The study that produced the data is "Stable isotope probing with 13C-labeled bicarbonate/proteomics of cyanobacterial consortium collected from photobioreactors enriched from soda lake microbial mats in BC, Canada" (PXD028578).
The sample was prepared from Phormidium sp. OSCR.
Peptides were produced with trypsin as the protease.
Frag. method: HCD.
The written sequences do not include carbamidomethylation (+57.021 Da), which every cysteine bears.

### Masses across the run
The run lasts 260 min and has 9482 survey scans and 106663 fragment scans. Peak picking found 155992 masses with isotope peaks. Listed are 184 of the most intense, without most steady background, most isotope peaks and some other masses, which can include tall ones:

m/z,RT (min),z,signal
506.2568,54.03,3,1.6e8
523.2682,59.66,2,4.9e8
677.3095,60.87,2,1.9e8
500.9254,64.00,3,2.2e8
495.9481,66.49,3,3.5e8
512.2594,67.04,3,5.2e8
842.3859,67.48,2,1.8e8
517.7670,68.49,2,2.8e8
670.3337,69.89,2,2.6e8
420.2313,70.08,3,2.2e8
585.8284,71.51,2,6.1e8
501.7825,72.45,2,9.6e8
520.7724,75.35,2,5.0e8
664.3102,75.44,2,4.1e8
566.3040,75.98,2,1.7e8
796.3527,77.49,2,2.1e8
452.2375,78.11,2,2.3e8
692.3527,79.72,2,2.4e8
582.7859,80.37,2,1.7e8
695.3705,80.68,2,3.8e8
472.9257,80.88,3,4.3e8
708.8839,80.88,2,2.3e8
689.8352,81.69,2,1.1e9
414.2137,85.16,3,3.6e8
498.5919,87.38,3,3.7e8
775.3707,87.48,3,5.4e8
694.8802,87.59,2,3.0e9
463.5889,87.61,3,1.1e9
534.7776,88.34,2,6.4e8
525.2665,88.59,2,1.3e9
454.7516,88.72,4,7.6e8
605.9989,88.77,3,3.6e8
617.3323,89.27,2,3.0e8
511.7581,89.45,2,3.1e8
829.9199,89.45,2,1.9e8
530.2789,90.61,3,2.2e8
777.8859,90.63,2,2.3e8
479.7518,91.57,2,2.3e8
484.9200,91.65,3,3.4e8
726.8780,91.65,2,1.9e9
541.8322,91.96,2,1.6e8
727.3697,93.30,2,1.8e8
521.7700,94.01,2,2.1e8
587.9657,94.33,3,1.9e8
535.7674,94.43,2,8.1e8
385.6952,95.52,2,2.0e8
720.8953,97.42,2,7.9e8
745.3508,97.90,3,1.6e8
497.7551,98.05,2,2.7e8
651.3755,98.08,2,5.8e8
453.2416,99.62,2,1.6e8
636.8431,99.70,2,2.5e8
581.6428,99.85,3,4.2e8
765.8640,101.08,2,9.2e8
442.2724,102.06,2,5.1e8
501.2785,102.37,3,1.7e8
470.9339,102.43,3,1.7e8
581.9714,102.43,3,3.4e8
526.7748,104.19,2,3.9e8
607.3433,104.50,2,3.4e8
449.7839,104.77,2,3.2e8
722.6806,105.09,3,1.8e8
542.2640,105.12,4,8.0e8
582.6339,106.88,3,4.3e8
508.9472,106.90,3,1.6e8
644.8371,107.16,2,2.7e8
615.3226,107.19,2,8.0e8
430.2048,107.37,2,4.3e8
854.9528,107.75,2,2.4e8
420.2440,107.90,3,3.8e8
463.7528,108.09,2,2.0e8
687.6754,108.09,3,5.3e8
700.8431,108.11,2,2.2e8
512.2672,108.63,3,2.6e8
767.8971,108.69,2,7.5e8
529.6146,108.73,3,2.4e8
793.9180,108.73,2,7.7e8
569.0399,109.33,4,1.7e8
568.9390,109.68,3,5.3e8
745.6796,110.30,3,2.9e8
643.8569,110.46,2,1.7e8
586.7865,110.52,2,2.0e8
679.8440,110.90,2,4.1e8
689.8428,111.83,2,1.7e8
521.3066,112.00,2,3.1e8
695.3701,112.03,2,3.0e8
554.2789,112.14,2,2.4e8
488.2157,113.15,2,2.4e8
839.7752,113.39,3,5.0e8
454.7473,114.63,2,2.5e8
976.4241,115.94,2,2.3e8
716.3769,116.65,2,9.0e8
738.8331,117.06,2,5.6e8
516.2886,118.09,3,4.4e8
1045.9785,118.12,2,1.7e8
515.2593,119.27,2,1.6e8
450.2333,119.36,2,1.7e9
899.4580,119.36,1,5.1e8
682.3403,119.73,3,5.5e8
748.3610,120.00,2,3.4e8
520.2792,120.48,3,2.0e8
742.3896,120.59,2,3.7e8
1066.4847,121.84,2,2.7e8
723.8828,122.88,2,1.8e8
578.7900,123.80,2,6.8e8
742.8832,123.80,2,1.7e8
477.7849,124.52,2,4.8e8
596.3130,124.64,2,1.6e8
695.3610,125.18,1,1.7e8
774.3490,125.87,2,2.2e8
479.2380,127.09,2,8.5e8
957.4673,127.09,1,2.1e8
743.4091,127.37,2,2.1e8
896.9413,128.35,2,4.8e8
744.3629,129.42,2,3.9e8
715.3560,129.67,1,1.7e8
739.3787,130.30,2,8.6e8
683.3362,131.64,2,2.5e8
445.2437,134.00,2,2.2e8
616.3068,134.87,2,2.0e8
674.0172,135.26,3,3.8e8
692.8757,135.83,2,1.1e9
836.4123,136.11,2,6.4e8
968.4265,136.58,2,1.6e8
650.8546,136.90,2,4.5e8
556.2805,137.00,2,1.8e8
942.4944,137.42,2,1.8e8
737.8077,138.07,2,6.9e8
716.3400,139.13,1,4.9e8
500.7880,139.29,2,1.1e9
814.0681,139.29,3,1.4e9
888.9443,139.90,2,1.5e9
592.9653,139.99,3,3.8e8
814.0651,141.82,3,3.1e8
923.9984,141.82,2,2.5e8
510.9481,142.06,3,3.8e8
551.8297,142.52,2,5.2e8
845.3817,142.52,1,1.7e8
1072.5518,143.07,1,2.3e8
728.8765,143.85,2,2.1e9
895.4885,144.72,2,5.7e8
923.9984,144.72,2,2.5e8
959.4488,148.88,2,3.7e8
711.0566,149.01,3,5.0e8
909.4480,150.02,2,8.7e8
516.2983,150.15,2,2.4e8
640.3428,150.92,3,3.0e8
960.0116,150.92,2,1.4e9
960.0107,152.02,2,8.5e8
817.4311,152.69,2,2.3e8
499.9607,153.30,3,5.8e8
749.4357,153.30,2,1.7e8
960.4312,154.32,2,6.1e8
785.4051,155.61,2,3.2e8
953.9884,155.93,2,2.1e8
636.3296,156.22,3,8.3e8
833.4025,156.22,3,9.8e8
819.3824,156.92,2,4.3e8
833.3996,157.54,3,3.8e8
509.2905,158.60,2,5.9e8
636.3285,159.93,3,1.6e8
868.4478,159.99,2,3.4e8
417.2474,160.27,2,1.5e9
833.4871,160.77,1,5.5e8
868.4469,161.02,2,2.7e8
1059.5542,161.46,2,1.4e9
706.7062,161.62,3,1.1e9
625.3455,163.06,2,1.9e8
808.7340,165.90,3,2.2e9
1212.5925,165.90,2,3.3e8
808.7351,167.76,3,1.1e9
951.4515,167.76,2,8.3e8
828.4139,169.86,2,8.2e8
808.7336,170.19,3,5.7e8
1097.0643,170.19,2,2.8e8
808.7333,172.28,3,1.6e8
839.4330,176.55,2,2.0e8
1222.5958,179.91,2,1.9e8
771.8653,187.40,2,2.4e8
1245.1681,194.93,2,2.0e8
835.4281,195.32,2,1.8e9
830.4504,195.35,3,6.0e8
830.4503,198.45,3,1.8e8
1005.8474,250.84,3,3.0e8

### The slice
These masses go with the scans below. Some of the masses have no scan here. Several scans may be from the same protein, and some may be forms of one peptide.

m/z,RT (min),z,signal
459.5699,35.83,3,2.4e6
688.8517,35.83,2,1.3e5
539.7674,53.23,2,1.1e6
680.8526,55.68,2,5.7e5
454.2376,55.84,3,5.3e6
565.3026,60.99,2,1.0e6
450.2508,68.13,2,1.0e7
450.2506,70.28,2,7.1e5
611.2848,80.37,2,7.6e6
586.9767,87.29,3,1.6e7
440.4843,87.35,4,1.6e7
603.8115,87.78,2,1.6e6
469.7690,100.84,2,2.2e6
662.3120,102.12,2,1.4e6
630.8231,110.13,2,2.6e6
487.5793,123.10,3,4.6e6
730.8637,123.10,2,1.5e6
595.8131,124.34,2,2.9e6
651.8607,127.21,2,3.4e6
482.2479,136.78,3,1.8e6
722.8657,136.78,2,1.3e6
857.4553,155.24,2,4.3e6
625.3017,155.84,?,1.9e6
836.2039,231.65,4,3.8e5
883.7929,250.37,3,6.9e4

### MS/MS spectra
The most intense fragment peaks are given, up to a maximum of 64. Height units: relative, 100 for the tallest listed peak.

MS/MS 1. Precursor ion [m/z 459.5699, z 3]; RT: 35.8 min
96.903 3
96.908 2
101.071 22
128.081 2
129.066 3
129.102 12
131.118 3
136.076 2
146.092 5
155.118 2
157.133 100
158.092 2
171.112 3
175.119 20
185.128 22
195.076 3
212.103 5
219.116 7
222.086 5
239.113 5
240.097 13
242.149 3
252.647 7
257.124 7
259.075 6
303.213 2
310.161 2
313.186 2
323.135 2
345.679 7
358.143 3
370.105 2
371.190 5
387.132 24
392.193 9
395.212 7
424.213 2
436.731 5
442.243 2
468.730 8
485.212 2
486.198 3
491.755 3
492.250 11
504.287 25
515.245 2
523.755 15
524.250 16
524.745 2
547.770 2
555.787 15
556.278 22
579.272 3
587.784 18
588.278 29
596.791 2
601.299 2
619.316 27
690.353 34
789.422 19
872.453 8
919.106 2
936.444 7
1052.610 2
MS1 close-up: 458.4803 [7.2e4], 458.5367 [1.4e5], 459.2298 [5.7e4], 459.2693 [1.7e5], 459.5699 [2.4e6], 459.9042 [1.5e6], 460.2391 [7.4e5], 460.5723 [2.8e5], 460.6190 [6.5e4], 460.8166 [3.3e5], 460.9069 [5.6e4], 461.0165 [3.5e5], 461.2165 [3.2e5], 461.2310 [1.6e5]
Annotated peaks:
y(1): 175.119
y(2): 303.213
y(4): 504.287
y(4)²⁺: 252.647
y(5): 619.316
y(5)²⁺: 310.161
y(6): 690.353
y(6)²⁺: 345.679
y(7): 789.422
y(7)²⁺: 395.212
y(8): 936.444
y(8)²⁺: 468.730
y(10)²⁺: 596.791
b(2): 185.128
b(3): 313.186
b(5): 588.278
y(1)-NH3: 158.092
y(5)-H2O: 601.299
y(8)-CH4SO: 872.453
y(8)-CH4SO²⁺: 436.731
y(9)-H2O²⁺: 523.755
y(9)-NH3²⁺: 524.250
y(10)-H2O²⁺: 587.784
b(4)-NH3: 424.213
a(2): 157.133
internal VA: 171.112
internal LQ: 242.149
internal QQ: 257.124
imm(Q): 101.071
Peptide call: ALQQM(ox)VADSNKR, confident, 99%

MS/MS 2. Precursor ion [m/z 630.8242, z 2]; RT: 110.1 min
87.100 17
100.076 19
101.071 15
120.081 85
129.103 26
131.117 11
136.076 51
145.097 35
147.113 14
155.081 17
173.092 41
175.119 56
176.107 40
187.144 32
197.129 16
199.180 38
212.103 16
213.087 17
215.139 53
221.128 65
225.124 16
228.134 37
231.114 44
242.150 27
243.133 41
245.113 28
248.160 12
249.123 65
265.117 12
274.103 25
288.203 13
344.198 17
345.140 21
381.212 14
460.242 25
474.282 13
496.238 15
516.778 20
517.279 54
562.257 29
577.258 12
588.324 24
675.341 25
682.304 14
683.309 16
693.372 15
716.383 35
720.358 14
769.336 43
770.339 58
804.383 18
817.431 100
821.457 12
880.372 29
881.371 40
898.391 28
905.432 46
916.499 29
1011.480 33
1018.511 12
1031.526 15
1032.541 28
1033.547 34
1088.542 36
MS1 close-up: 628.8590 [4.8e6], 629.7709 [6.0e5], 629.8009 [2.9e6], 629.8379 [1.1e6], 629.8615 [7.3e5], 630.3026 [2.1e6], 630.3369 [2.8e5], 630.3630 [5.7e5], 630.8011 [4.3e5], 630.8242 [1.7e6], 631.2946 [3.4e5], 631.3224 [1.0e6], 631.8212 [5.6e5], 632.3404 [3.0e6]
Annotated peaks:
y(1): 175.119
y(2): 288.203
y(3): 474.282
y(4): 588.324
y(5): 716.383
y(6): 817.431
y(7): 916.499
y(8): 1031.526
y(9): 1088.542
b(2): 173.092
b(4): 345.140
b(2)-H2O: 155.081
b(3)-H2O: 212.103
a(2): 145.097
internal TGD: 274.103
imm(Q): 101.071
Peptide call: ATGDVTQNWLR, probable, 90%

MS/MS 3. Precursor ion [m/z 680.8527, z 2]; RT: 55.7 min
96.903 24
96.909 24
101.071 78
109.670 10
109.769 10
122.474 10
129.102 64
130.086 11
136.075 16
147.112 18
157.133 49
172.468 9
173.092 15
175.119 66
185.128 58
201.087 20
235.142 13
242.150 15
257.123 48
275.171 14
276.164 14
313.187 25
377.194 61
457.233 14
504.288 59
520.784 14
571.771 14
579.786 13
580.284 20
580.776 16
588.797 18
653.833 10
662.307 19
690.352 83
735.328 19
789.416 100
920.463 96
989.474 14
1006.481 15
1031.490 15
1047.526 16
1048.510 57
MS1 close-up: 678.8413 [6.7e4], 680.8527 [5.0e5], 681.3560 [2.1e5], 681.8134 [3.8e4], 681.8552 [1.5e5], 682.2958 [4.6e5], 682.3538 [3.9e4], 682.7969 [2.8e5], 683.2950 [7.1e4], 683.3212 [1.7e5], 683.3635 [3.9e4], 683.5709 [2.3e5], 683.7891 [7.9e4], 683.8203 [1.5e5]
Compared with scan 1, this peptide measures about 16.00 Da lighter. The peaks in common include scan 1's b(2), b(3), y(1), y(4), y(6) and y(7). Shifted by that mass, divided by the ion's charge: that scan's y(8) to 920.463, y(10)²⁺ to 588.797.
Annotated peaks:
y(1): 175.119
y(4): 504.288
y(6): 690.352
y(7): 789.416
y(8): 920.463
y(9): 1048.510
y(10)²⁺: 588.797
b(2): 185.128
b(3): 313.187
y(9)-NH3: 1031.490
y(10)-H2O²⁺: 579.786
y(10)-NH3²⁺: 580.284
a(2): 157.133
internal LQ: 242.150
internal QQ: 257.123
imm(Q): 101.071
Peptide call: ALQQMVADSNKR, confident, 99%

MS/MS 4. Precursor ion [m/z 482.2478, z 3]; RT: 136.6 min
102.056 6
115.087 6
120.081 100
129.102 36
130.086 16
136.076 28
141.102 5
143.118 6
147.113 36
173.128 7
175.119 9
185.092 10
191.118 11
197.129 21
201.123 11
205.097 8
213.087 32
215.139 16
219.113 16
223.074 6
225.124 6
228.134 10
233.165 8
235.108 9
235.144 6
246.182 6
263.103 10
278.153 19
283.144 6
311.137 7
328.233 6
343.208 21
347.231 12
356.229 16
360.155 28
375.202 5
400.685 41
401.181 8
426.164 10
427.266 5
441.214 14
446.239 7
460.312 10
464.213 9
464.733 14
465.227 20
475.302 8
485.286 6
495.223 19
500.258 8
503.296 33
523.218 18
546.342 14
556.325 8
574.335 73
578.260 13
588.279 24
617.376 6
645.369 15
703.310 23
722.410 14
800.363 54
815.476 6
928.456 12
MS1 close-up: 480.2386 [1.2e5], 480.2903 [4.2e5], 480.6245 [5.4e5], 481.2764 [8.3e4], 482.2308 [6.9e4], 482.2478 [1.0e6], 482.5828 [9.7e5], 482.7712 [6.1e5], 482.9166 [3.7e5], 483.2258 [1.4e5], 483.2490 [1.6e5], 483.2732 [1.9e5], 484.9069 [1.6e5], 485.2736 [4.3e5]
Annotated peaks:
y(1): 147.113
y(7): 928.456
y(7)²⁺: 464.733
b(3): 228.134
b(4): 375.202
b(5): 446.239
y(1)-H2O: 129.102
y(1)-NH3: 130.086
internal PDF: 360.155
internal DFY: 426.164
internal PDFY: 523.218
imm(F): 120.081
imm(Y): 136.076
Peptide call: GGLFAAPDFYMKK, probable, 90%

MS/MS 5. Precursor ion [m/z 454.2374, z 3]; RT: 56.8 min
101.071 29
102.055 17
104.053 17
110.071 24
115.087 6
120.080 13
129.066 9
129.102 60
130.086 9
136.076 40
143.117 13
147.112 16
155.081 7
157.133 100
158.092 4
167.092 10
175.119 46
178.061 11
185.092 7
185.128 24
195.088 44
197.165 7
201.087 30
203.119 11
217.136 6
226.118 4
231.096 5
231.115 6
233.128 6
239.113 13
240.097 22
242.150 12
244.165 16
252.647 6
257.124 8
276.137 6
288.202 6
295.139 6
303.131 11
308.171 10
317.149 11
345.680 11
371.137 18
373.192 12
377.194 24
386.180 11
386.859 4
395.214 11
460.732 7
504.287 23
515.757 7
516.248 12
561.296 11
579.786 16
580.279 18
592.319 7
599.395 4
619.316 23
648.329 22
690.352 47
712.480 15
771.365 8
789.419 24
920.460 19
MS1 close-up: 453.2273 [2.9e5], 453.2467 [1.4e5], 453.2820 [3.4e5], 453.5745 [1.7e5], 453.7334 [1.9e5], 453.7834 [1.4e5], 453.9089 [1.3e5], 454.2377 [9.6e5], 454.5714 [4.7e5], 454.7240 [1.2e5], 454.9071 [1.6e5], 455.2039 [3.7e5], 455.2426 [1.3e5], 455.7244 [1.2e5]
Same neutral mass as scan 3, in a different charge state. Recurring here: scan 3's b(2), y(1), y(4), y(6), y(7) and y(8).
Annotated peaks:
y(1): 175.119
y(4): 504.287
y(4)²⁺: 252.647
y(5): 619.316
y(6): 690.352
y(6)²⁺: 345.680
y(7): 789.419
y(7)²⁺: 395.214
y(8): 920.460
y(8)²⁺: 460.732
b(2): 185.128
y(1)-NH3: 158.092
y(9)-H2O²⁺: 515.757
y(9)-NH3²⁺: 516.248
y(10)-H2O²⁺: 579.786
y(10)-NH3²⁺: 580.279
a(2): 157.133
imm(Q): 101.071
imm(M): 104.053
Peptide call: ALQQMVADSNKR, confident, 99%

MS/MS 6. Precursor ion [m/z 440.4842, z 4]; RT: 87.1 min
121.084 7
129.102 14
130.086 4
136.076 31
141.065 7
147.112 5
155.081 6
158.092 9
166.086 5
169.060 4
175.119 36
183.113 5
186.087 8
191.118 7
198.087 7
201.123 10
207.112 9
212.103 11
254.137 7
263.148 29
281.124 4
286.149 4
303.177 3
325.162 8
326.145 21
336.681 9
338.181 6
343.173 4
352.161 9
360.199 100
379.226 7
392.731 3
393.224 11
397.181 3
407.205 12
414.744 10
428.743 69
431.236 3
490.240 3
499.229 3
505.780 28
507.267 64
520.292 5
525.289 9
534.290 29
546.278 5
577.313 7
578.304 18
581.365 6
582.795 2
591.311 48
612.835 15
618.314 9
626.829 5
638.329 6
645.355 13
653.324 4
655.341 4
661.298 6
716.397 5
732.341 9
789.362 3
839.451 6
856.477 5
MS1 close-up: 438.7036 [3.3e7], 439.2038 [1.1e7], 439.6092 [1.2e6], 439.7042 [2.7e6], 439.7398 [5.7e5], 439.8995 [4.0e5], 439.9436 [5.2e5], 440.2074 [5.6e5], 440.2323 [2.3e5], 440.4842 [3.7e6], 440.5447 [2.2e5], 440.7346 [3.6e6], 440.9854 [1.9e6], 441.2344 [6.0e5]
Annotated peaks:
y(1): 175.119
y(2): 303.177
y(3): 360.199
y(4): 507.267
y(4)²⁺: 254.137
y(5): 578.304
b(4): 525.289
b(4)²⁺: 263.148
b(5)²⁺: 336.681
b(6)²⁺: 393.224
b(7): 856.477
b(7)²⁺: 428.743
b(9)²⁺: 505.780
b(10)²⁺: 534.290
b(11)²⁺: 591.311
b(12)²⁺: 626.829
y(1)-NH3: 158.092
y(2)-NH3: 286.149
y(3)-NH3: 343.173
y(4)-NH3: 490.240
y(7)-NH3: 732.341
y(8)-NH3: 789.362
b(7)-NH3: 839.451
b(11)-NH3²⁺: 582.795
b(12)-NH3²⁺: 618.314
internal PG: 155.081
internal NA: 186.087
internal PGG: 212.103
internal PGGN: 326.145
internal PGGNA: 397.181
Peptide call: RRPDFIAPGGNAFGQR, confident, 99%

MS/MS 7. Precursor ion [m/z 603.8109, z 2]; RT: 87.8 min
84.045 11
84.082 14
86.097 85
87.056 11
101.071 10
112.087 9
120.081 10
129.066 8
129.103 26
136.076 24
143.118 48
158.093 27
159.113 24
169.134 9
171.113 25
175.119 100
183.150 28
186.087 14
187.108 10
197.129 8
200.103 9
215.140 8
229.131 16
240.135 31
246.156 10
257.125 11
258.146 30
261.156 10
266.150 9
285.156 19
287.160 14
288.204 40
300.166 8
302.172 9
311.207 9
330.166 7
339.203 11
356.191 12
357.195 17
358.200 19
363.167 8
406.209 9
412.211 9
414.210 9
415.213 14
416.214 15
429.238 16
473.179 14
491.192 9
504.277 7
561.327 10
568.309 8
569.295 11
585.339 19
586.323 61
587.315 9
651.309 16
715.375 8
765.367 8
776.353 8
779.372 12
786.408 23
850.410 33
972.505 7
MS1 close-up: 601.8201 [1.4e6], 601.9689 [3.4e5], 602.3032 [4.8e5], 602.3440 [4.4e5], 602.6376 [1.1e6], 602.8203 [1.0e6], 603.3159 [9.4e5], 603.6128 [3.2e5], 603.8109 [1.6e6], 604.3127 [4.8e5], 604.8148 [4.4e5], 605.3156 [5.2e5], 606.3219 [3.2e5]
Annotated peaks:
y(1): 175.119
y(2): 288.204
y(4): 504.277
y(5): 651.309
y(6): 779.372
y(7): 850.410
b(2): 171.113
b(3): 258.146
y(1)-NH3: 158.093
y(5)-CH4SO: 587.315
y(6)-CH4SO: 715.375
y(7)-CH4SO: 786.408
y(9)-CH4SO: 972.505
b(3)-H2O: 240.135
b(4)-H2O: 339.203
a(2): 143.118
internal SV-CO: 159.113
internal SV: 187.108
internal AQ: 200.103
internal TDL: 330.166
imm(Q-NH3): 84.045
imm(L/I): 86.097
imm(Q): 101.071
imm(R-NH3): 112.087
Peptide call: GLSVAQM(ox)TDLR, confident, 99%

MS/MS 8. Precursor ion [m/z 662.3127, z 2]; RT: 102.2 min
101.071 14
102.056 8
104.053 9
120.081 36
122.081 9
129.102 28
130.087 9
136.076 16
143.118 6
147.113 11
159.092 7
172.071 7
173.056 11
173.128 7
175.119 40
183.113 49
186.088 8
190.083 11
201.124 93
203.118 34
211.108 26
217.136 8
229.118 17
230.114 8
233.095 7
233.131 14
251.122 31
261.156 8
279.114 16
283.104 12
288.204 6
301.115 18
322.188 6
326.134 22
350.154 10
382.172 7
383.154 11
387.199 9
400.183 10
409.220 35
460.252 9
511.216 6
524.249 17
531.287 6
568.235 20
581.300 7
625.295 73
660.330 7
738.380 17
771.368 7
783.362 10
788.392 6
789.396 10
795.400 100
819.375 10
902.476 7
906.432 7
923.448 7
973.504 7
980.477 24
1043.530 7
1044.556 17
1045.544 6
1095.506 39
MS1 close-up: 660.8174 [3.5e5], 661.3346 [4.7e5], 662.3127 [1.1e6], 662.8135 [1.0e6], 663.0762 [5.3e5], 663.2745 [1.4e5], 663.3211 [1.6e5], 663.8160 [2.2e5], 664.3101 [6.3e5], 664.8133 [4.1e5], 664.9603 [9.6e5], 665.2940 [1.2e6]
Annotated peaks:
y(1): 175.119
y(2): 322.188
y(3): 409.220
y(4): 524.249
y(5): 625.295
y(6): 738.380
y(7): 795.400
y(9): 980.477
y(10): 1095.506
b(2): 229.118
y(8)-NH3: 906.432
b(2)-H2O: 211.108
b(3)-H2O: 326.134
b(4)-H2O: 383.154
b(5)-H2O: 511.216
b(6)-H2O: 568.235
a(1): 102.056
a(2): 201.124
internal DG: 173.056
internal GQ: 186.088
internal DGQ: 301.115
internal VDGQ: 400.183
imm(Q): 101.071
imm(F): 120.081
Peptide call: EVDGQGITDSFR, possible, 50% or EVDGQGLTDSFR, possible, 50%
From: Uncharacterized protein (Osc7112_5710, K9VQZ4, Phormidium nigroviride)
Looks chimeric with: FMAALQEAAQNK (2+), giving y(1) 147.113, y(2) 261.156, b(2) 279.114, b(3) 350.154, y(4) 460.252, y(5) 531.287, y(6) 660.330, y(7) 788.392

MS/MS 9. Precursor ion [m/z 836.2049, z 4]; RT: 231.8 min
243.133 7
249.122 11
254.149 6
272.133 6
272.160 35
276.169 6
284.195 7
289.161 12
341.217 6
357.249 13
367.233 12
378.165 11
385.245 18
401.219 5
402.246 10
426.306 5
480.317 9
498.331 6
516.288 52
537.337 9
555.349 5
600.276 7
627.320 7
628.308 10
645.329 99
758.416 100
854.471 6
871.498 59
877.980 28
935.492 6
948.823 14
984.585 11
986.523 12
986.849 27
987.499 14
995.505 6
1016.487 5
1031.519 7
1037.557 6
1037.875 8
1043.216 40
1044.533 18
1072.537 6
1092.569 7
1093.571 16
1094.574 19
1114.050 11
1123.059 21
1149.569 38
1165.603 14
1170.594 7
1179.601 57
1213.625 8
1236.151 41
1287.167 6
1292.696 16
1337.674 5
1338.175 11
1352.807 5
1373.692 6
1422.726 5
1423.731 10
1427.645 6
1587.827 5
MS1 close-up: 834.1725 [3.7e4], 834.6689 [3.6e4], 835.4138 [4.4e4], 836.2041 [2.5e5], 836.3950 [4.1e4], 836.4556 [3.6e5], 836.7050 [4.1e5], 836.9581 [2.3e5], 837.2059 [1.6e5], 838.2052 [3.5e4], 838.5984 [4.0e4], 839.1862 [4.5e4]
Annotated peaks: none made
Peptide call: not identified

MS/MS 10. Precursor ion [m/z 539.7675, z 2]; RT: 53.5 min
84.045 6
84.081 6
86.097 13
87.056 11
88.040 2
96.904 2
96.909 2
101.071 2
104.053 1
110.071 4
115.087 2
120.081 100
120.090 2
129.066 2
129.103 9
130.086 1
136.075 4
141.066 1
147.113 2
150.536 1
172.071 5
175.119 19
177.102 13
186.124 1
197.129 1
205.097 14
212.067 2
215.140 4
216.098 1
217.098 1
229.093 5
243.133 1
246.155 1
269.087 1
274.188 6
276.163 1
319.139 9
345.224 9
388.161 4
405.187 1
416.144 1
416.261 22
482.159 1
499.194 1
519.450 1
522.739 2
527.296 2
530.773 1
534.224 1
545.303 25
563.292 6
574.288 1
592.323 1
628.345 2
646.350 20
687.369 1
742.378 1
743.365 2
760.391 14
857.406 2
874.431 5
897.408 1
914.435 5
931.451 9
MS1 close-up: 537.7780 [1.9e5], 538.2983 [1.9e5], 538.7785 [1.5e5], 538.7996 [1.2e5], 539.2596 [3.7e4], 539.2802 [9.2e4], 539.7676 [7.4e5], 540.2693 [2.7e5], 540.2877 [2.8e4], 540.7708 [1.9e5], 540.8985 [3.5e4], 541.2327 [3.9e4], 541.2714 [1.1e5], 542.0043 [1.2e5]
Annotated peaks: none made
Peptide call: unknown

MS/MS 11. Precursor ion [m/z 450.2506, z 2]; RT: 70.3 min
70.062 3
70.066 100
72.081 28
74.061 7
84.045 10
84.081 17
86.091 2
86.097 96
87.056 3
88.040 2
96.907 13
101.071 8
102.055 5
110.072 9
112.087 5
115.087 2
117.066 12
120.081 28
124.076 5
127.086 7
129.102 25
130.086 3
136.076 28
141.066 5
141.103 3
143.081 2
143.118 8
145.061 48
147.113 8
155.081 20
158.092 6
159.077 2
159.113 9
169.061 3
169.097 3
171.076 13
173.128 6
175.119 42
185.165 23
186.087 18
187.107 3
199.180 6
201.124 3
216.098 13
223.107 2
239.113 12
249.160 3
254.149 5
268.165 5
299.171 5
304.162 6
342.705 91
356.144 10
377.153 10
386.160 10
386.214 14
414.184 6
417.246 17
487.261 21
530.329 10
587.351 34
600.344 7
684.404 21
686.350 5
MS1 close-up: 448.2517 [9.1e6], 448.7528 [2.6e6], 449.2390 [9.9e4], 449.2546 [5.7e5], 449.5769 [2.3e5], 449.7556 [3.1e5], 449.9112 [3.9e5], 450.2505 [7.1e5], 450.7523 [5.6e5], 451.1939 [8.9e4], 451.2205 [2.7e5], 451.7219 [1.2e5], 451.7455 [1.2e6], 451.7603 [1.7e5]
Annotated peaks:
y(1): 175.119
y(2): 304.162
y(3): 417.246
y(4): 530.329
y(5): 587.351
y(6): 684.404
y(6)²⁺: 342.705
b(2): 145.061
b(3): 216.098
y(1)-NH3: 158.092
a(2): 117.066
internal PG-CO: 127.086
internal AP-CO: 141.103
internal PG: 155.081
internal AP: 169.097
internal PGI: 268.165
imm(P): 70.066
imm(E-H2O): 84.045
imm(L/I): 86.097
imm(E): 102.055
imm(R-NH3): 112.087
Peptide call: SGAPGIIER, confident, 99%

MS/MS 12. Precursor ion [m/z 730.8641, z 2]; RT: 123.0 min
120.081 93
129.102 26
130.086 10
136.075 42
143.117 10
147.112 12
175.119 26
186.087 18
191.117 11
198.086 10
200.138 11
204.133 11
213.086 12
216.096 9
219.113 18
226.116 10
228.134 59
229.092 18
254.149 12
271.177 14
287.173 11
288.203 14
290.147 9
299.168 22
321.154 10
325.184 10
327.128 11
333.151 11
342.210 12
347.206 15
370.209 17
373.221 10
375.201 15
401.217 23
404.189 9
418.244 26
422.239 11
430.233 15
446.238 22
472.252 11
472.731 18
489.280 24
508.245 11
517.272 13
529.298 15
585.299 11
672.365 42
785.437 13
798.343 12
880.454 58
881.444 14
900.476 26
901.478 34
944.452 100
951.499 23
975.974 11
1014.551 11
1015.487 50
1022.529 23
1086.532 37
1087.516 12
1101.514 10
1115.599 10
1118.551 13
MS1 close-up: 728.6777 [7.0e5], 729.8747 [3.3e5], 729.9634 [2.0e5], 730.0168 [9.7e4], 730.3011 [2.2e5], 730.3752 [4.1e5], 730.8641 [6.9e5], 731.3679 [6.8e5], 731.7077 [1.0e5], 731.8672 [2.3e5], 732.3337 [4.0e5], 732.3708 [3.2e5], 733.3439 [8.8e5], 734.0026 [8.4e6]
Against scan 4, this peptide measures about 15.99 Da heavier. Shared peaks include that scan's b(3), b(4), b(5) and y(1). Shifted by that mass, divided by the ion's charge: scan 4's y(7) to 944.452, y(7)²⁺ to 472.731.
Annotated peaks:
y(1): 147.112
y(3): 422.239
y(4): 585.299
y(7): 944.452
y(7)²⁺: 472.731
y(8): 1015.487
y(8)²⁺: 508.245
y(9): 1086.532
b(3): 228.134
b(4): 375.201
b(5): 446.238
b(6): 517.272
y(1)-H2O: 129.102
y(1)-NH3: 130.086
y(7)-CH4SO: 880.454
y(9)-CH4SO: 1022.529
a(3): 200.138
a(4): 347.206
a(5): 418.244
a(6): 489.280
internal FAA: 290.147
internal PDFYM(ox)K: 798.343
imm(F): 120.081
imm(Y): 136.075
Peptide call: GGLFAAPDFYM(ox)KK, confident, 99%

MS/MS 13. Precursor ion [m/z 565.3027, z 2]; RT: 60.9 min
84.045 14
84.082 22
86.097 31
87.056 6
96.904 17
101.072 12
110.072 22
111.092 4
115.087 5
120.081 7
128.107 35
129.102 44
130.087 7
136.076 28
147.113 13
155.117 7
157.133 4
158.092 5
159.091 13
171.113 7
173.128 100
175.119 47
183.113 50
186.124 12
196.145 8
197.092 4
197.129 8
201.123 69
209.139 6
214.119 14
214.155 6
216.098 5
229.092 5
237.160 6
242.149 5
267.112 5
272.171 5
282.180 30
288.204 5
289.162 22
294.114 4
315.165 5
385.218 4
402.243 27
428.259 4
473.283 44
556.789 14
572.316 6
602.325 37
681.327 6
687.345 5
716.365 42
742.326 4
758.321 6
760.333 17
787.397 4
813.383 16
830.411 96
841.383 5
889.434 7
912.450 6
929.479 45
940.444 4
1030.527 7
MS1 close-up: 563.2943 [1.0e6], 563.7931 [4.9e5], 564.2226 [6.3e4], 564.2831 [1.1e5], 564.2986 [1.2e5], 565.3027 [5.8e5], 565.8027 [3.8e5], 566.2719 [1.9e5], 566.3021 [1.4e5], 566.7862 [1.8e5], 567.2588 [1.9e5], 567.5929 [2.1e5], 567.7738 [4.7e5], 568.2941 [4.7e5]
Annotated peaks:
y(1): 175.119
y(2): 289.162
y(3): 402.243
y(4): 473.283
y(5): 602.325
y(6): 716.365
y(7): 830.411
y(8): 929.479
y(9): 1030.527
b(2): 201.123
y(1)-NH3: 158.092
y(3)-NH3: 385.218
y(7)-NH3: 813.383
y(8)-NH3: 912.450
b(2)-H2O: 183.113
b(3)-H2O: 282.180
a(2): 173.128
precursor-NH3²⁺: 556.789
internal VN-CO: 186.124
internal VN: 214.119
internal NN: 229.092
internal TVN: 315.165
imm(E-H2O): 84.045
imm(L/I): 86.097
imm(N): 87.056
Peptide call: VTVNNEALNR, confident, 99%

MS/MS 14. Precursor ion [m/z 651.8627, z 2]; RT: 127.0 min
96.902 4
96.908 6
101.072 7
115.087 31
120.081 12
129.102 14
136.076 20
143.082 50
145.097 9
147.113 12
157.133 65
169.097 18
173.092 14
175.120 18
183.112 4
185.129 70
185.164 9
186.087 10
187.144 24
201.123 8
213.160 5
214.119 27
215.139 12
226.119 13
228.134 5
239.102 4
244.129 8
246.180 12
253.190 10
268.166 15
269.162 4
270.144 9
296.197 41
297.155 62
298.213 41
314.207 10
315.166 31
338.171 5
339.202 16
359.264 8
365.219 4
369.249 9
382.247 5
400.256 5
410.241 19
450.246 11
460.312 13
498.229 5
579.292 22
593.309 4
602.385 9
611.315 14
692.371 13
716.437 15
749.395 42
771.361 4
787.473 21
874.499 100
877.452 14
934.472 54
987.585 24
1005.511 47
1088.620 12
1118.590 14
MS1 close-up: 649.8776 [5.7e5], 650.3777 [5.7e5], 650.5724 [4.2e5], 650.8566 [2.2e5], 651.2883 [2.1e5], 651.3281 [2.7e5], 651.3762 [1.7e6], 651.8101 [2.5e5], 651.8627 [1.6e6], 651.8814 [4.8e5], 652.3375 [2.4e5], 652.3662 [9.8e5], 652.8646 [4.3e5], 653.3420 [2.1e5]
Annotated peaks:
y(1): 175.120
y(3): 450.246
y(4): 579.292
y(5): 692.371
y(6): 749.395
y(7): 877.452
y(8): 934.472
y(9): 1005.511
y(10): 1118.590
b(2): 185.129
b(3): 298.213
b(4): 369.249
a(2): 157.133
imm(Q): 101.072
imm(F): 120.081
Peptide call: ALLAGQGIEFQR, confident, 99%
Looks chimeric with: AAATISANAATIVK (2+), giving b(2) 143.082, y(1) 147.113, b(3) 214.119, y(2) 246.180, b(4) 315.166, y(3) 359.264, y(4) 460.312, y(6) 602.385, y(9) 874.499, y(10) 987.585

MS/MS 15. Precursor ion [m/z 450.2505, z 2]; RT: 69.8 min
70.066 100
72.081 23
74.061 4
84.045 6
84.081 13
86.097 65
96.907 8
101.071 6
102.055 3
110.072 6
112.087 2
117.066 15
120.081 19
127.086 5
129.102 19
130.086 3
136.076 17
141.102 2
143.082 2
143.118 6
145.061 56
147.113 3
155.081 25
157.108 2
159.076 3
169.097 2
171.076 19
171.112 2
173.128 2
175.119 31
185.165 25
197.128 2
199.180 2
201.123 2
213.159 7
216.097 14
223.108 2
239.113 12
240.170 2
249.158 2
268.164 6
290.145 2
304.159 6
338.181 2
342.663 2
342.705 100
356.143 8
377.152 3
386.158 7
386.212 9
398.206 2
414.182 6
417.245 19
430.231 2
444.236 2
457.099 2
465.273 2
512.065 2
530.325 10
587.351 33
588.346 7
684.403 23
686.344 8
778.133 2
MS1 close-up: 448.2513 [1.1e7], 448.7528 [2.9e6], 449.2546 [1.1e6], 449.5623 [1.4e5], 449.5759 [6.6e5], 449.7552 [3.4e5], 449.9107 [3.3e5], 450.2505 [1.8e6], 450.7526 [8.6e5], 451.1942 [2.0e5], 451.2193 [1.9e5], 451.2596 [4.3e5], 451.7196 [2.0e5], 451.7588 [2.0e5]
Same precursor as scan 11. The peaks in common include that scan's b(3), y(1), y(2), y(3), y(4), y(5), y(6) and y(6)²⁺.
Annotated peaks:
y(1): 175.119
y(2): 304.159
y(3): 417.245
y(4): 530.325
y(5): 587.351
y(6): 684.403
y(6)²⁺: 342.705
b(2): 145.061
b(3): 216.097
y(1)-H2O: 157.108
a(2): 117.066
internal PG-CO: 127.086
internal AP-CO: 141.102
internal GI-CO: 143.118
internal PG: 155.081
internal AP: 169.097
internal GI: 171.112
internal PGI: 268.164
imm(P): 70.066
imm(E-H2O): 84.045
imm(L/I): 86.097
imm(E): 102.055
imm(R-NH3): 112.087
Peptide call: SGAPGIIER, confident, 99%

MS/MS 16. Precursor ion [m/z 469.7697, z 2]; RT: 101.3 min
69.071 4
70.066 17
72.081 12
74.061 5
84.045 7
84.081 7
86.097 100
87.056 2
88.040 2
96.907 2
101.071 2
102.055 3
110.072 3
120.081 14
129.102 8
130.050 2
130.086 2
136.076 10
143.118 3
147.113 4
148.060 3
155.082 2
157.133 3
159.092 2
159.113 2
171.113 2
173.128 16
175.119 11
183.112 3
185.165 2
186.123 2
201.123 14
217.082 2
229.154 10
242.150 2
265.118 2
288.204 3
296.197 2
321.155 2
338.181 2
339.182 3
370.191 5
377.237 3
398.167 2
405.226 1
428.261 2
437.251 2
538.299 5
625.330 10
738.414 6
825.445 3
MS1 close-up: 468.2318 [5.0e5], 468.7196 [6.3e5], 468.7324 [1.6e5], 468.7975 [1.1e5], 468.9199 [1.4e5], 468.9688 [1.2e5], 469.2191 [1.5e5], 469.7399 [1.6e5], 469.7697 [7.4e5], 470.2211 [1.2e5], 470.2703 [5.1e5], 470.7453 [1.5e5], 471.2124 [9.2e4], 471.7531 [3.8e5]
Annotated peaks:
y(1): 175.119
y(2): 338.181
y(3): 437.251
y(4): 538.299
y(5): 625.330
y(6): 738.414
y(7): 825.445
b(2): 201.123
y(2)-NH3: 321.155
b(2)-H2O: 183.112
b(3)-H2O: 296.197
a(2): 173.128
imm(V): 72.081
imm(T): 74.061
imm(L/I): 86.097
imm(Y): 136.076
Peptide call: ISLSTVYR, confident, 99%

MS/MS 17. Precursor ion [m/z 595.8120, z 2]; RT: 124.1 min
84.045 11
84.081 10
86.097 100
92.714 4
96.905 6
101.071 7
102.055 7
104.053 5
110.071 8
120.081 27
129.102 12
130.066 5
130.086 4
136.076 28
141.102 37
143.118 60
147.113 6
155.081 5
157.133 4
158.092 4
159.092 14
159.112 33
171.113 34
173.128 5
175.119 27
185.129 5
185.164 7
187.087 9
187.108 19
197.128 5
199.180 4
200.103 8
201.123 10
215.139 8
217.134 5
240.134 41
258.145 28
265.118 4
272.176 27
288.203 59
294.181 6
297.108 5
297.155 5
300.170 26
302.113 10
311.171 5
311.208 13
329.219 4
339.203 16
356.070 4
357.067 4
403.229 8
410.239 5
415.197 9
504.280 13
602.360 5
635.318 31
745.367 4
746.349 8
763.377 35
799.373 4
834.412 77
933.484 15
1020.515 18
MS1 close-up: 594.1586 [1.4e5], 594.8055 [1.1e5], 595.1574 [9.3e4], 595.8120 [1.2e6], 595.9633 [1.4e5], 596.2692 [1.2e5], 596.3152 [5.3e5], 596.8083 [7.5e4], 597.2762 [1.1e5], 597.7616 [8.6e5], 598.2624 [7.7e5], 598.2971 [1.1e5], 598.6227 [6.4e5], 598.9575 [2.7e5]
Relative to scan 7, the neutral mass is about 16.00 Da lighter. The peaks in common include that scan's b(2), b(3), y(1), y(2) and y(4). Moved by the same mass: scan 7's y(5) to 635.318, y(6) to 763.377, y(7) to 834.412.
Annotated peaks:
y(1): 175.119
y(2): 288.203
y(3): 403.229
y(4): 504.280
y(5): 635.318
y(6): 763.377
y(7): 834.412
y(8): 933.484
y(9): 1020.515
b(2): 171.113
b(3): 258.145
y(1)-NH3: 158.092
y(6)-H2O: 745.367
y(6)-NH3: 746.349
b(3)-H2O: 240.134
b(4)-H2O: 339.203
b(5)-H2O: 410.239
a(2): 143.118
internal SV-CO: 159.112
internal LS-CO: 173.128
internal SV: 187.108
internal AQ: 200.103
internal LS: 201.123
imm(Q-NH3): 84.045
imm(L/I): 86.097
imm(Q): 101.071
imm(M): 104.053
Peptide call: GLSVAQMTDLR, confident, 99%

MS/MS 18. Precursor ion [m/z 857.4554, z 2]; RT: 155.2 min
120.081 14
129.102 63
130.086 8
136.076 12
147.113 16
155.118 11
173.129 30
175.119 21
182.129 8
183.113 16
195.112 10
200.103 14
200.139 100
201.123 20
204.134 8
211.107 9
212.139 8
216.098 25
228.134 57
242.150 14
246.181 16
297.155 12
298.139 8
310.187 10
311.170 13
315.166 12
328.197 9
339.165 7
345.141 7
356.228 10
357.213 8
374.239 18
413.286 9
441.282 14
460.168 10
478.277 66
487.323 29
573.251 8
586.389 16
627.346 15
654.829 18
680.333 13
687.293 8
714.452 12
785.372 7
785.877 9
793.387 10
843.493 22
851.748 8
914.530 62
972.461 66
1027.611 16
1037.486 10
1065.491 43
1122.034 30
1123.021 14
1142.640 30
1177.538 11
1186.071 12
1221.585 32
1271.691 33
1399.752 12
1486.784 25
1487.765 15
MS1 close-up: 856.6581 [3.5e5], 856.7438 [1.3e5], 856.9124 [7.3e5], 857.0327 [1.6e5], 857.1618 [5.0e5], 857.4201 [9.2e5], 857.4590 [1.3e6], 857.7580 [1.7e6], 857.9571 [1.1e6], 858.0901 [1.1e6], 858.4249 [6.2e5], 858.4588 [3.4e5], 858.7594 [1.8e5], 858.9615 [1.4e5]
Annotated peaks:
y(1): 147.113
y(2): 246.181
y(3): 374.239
y(10): 1142.640
y(11): 1271.691
y(12): 1399.752
y(13): 1486.784
b(2): 228.134
b(3): 315.166
y(1)-H2O: 129.102
y(1)-NH3: 130.086
y(3)-H2O: 356.228
y(3)-NH3: 357.213
y(11)-H2O²⁺: 627.346
b(2)-NH3: 211.107
b(3)-H2O: 297.155
b(3)-NH3: 298.139
a(2): 200.139
internal SQE: 345.141
Peptide call: NLSQEEIAEQVVQVK, confident, 99%

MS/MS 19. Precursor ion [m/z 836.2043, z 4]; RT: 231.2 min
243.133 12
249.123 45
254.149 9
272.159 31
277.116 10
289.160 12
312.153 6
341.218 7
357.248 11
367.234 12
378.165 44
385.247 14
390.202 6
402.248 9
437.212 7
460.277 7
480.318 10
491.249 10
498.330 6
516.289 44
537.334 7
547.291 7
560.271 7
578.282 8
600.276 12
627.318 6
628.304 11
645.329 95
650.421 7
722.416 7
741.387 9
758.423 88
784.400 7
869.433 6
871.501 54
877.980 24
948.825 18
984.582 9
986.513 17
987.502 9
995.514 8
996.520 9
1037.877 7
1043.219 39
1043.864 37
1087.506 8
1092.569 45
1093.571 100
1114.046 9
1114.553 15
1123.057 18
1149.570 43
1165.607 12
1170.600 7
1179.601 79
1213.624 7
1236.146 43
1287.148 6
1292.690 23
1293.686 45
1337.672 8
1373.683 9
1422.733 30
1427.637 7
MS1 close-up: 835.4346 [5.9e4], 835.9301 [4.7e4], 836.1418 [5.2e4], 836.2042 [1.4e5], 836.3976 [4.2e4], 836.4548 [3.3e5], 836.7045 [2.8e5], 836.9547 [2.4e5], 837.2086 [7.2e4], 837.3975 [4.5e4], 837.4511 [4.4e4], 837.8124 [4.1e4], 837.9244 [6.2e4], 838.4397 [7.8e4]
Annotated peaks: none made
Peptide call: none found

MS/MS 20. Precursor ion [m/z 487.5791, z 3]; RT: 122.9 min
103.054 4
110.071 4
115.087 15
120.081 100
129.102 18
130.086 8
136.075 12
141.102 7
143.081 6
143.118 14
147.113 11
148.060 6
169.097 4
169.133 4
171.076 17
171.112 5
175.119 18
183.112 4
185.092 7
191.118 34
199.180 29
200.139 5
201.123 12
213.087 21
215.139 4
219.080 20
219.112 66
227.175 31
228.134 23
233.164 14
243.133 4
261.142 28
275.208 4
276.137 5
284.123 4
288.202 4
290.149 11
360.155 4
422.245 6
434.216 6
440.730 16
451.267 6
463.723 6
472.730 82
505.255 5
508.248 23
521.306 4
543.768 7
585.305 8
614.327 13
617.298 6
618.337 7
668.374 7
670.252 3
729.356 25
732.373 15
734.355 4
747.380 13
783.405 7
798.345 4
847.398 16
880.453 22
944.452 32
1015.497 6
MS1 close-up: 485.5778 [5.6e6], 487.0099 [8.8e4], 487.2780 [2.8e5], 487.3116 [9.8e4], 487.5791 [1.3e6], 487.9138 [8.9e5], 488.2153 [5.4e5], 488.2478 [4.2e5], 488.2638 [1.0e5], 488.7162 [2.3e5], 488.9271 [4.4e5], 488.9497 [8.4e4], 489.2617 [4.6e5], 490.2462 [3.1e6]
Same neutral mass as scan 12, at another charge and at about the same time. The peaks in common include scan 12's b(3), y(1), y(3), y(4), y(7), y(7)²⁺, y(8) and y(8)²⁺.
Annotated peaks:
y(1): 147.113
y(2): 275.208
y(3): 422.245
y(4): 585.305
y(5): 732.373
y(6): 847.398
y(7): 944.452
y(7)²⁺: 472.730
y(8): 1015.497
y(8)²⁺: 508.248
y(9)²⁺: 543.768
y(10)²⁺: 617.298
b(3): 228.134
b(7): 614.327
b(8): 729.356
y(1)-H2O: 129.102
y(1)-NH3: 130.086
y(4)-CH4SO: 521.306
y(5)-CH4SO: 668.374
y(6)-CH4SO: 783.405
y(7)-CH4SO: 880.453
y(7)-CH4SO²⁺: 440.730
y(7)-H2O²⁺: 463.723
a(3): 200.139
internal AA-CO: 115.087
internal AP-CO: 141.102
internal AA: 143.081
internal GL-CO: 143.118
internal AP: 169.097
internal GL: 171.112
internal PD-CO: 185.092
internal FA-CO: 191.118
internal PD: 213.087
internal FA: 219.112
internal M(ox)K: 276.137
internal APD: 284.123
internal FAA: 290.149
internal PDF: 360.155
internal PDFYM(ox): 670.252
internal PDFYM(ox)K: 798.345
imm(F): 120.081
imm(Y): 136.075
Peptide call: GGLFAAPDFYM(ox)KK, confident, 99%

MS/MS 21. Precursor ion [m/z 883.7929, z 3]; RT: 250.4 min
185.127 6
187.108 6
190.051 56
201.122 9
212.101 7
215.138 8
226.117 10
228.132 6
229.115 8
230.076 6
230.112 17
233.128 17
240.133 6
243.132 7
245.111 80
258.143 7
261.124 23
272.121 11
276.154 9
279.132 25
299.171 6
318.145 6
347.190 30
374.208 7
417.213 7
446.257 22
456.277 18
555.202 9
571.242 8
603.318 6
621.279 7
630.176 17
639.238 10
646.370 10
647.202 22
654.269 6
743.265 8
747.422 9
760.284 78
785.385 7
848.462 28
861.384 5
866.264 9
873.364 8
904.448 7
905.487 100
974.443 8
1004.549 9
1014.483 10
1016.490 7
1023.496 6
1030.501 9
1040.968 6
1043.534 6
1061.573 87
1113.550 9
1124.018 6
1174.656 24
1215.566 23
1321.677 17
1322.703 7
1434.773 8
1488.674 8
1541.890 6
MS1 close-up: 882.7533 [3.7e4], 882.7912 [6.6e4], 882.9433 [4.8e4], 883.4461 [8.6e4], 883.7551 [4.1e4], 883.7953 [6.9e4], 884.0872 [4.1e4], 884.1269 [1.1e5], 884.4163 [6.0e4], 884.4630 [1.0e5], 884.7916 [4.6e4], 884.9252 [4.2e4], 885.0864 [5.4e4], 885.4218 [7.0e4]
Annotated peaks:
y(2): 276.154
y(3): 347.190
y(4): 446.257
y(6): 646.370
y(7): 747.422
y(7)²⁺: 374.208
y(8): 848.462
y(9): 905.487
y(10): 1004.549
y(11): 1061.573
y(12): 1174.656
y(13): 1321.677
y(14): 1434.773
b(1): 190.051
b(5): 647.202
b(6): 760.284
b(7): 873.364
b(10): 1215.566
y(2)-H2O: 258.143
b(5)-NH3: 630.176
b(6)-NH3: 743.265
internal SL: 201.122
internal TQ-H2O: 212.101
internal LT: 215.138
internal NL: 228.132
internal DN: 230.076
internal TQ: 230.112
internal LM(ox)-CO: 233.128
internal LM(ox): 261.124
internal M(ox)IG: 318.145
internal M(ox)IGV: 417.213
internal LLTQ: 456.277
Peptide call: (ac)-M(ox)DNNNLLTQLLM(ox)IGVGTTSLVAEK, probable, 90%

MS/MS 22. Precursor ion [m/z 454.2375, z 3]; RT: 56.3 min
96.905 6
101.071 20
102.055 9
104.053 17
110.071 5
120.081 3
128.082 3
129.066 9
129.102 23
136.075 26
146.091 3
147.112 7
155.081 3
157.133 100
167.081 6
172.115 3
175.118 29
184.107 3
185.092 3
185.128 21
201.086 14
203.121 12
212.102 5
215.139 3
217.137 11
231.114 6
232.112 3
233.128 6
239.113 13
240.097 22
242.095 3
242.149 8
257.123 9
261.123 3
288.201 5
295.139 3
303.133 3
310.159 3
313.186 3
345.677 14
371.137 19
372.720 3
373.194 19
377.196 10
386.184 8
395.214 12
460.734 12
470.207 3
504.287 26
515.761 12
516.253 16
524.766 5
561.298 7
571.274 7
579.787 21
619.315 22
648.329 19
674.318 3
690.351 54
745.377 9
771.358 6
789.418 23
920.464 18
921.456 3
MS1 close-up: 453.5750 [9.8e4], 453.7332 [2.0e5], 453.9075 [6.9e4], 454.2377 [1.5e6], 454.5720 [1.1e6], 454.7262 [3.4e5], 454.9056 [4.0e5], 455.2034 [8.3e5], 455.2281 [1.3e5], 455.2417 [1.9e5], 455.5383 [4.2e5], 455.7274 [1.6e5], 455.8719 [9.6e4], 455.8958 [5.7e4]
Same neutral mass as scan 3, at another charge. Shared peaks include scan 3's b(2), b(3), y(1), y(4), y(6), y(7) and y(8).
Annotated peaks:
y(1): 175.118
y(4): 504.287
y(5): 619.315
y(5)²⁺: 310.159
y(6): 690.351
y(6)²⁺: 345.677
y(7): 789.418
y(7)²⁺: 395.214
y(8): 920.464
y(8)²⁺: 460.734
y(9)²⁺: 524.766
b(2): 185.128
b(3): 313.186
y(9)-H2O²⁺: 515.761
y(9)-NH3²⁺: 516.253
y(10)-H2O²⁺: 579.787
a(2): 157.133
internal MV-CO: 203.121
internal MV: 231.114
internal LQ: 242.149
internal QQ: 257.123
imm(Q): 101.071
imm(M): 104.053
Peptide call: ALQQMVADSNKR, confident, 99%

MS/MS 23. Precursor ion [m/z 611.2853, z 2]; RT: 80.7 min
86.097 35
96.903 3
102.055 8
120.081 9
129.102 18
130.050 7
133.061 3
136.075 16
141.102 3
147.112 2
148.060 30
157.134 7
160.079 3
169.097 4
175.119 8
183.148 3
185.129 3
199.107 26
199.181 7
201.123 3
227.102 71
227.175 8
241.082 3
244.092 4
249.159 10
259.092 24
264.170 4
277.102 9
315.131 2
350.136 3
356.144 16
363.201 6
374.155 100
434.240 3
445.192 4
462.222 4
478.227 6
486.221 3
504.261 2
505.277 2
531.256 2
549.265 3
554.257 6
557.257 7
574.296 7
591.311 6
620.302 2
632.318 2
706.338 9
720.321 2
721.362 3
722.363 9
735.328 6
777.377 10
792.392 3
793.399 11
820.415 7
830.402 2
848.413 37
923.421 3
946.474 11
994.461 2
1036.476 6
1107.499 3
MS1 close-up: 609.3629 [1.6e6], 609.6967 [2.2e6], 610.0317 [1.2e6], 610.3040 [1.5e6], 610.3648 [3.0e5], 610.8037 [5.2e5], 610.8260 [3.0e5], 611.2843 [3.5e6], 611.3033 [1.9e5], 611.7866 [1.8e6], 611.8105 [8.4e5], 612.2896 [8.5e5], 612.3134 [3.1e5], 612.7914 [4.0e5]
Annotated peaks:
y(1): 148.060
y(2): 277.102
y(3): 374.155
y(4): 445.192
b(3): 363.201
b(4): 478.227
b(5): 591.311
b(6): 706.338
b(7): 777.377
b(8): 848.413
y(1)-H2O: 130.050
y(2)-H2O: 259.092
y(3)-H2O: 356.144
b(8)-H2O: 830.402
a(2): 264.170
a(8): 820.415
internal AP-CO: 141.102
internal AP: 169.097
internal PE-CO: 199.107
internal PE: 227.102
internal YAD: 350.136
imm(L/I): 86.097
imm(E): 102.055
imm(Y): 136.075
Peptide call: KYADIDAAPEE, confident, 99%

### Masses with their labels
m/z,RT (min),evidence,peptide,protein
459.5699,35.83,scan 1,ALQQM(ox)VADSNKR,-
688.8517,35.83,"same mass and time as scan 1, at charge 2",ALQQM(ox)VADSNKR,-
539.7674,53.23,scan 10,no label,-
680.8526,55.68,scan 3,ALQQMVADSNKR,-
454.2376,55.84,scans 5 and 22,ALQQMVADSNKR,-
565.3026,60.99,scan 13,VTVNNEALNR,-
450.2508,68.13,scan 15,SGAPGIIER,-
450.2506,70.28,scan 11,SGAPGIIER,-
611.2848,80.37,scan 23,KYADIDAAPEE,-
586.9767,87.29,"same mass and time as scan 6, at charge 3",RRPDFIAPGGNAFGQR,-
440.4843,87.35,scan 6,RRPDFIAPGGNAFGQR,-
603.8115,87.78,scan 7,GLSVAQM(ox)TDLR,-
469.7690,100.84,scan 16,ISLSTVYR,-
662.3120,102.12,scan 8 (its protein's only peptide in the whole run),EVDGQGITDSFR (I or L uncertain),Uncharacterized protein (K9VQZ4) (rests on one peptide)
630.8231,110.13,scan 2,ATGDVTQNWLR,-
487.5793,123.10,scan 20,GGLFAAPDFYM(ox)KK,-
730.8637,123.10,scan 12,GGLFAAPDFYM(ox)KK,-
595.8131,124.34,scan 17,GLSVAQMTDLR,-
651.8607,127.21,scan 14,ALLAGQGIEFQR,-
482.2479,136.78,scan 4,GGLFAAPDFYMKK,-
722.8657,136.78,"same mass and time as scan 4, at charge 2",GGLFAAPDFYMKK,-
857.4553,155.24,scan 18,NLSQEEIAEQVVQVK,-
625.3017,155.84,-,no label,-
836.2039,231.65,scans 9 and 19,no label,-
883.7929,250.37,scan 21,(ac)-M(ox)DNNNLLTQLLM(ox)IGVGTTSLVAEK,-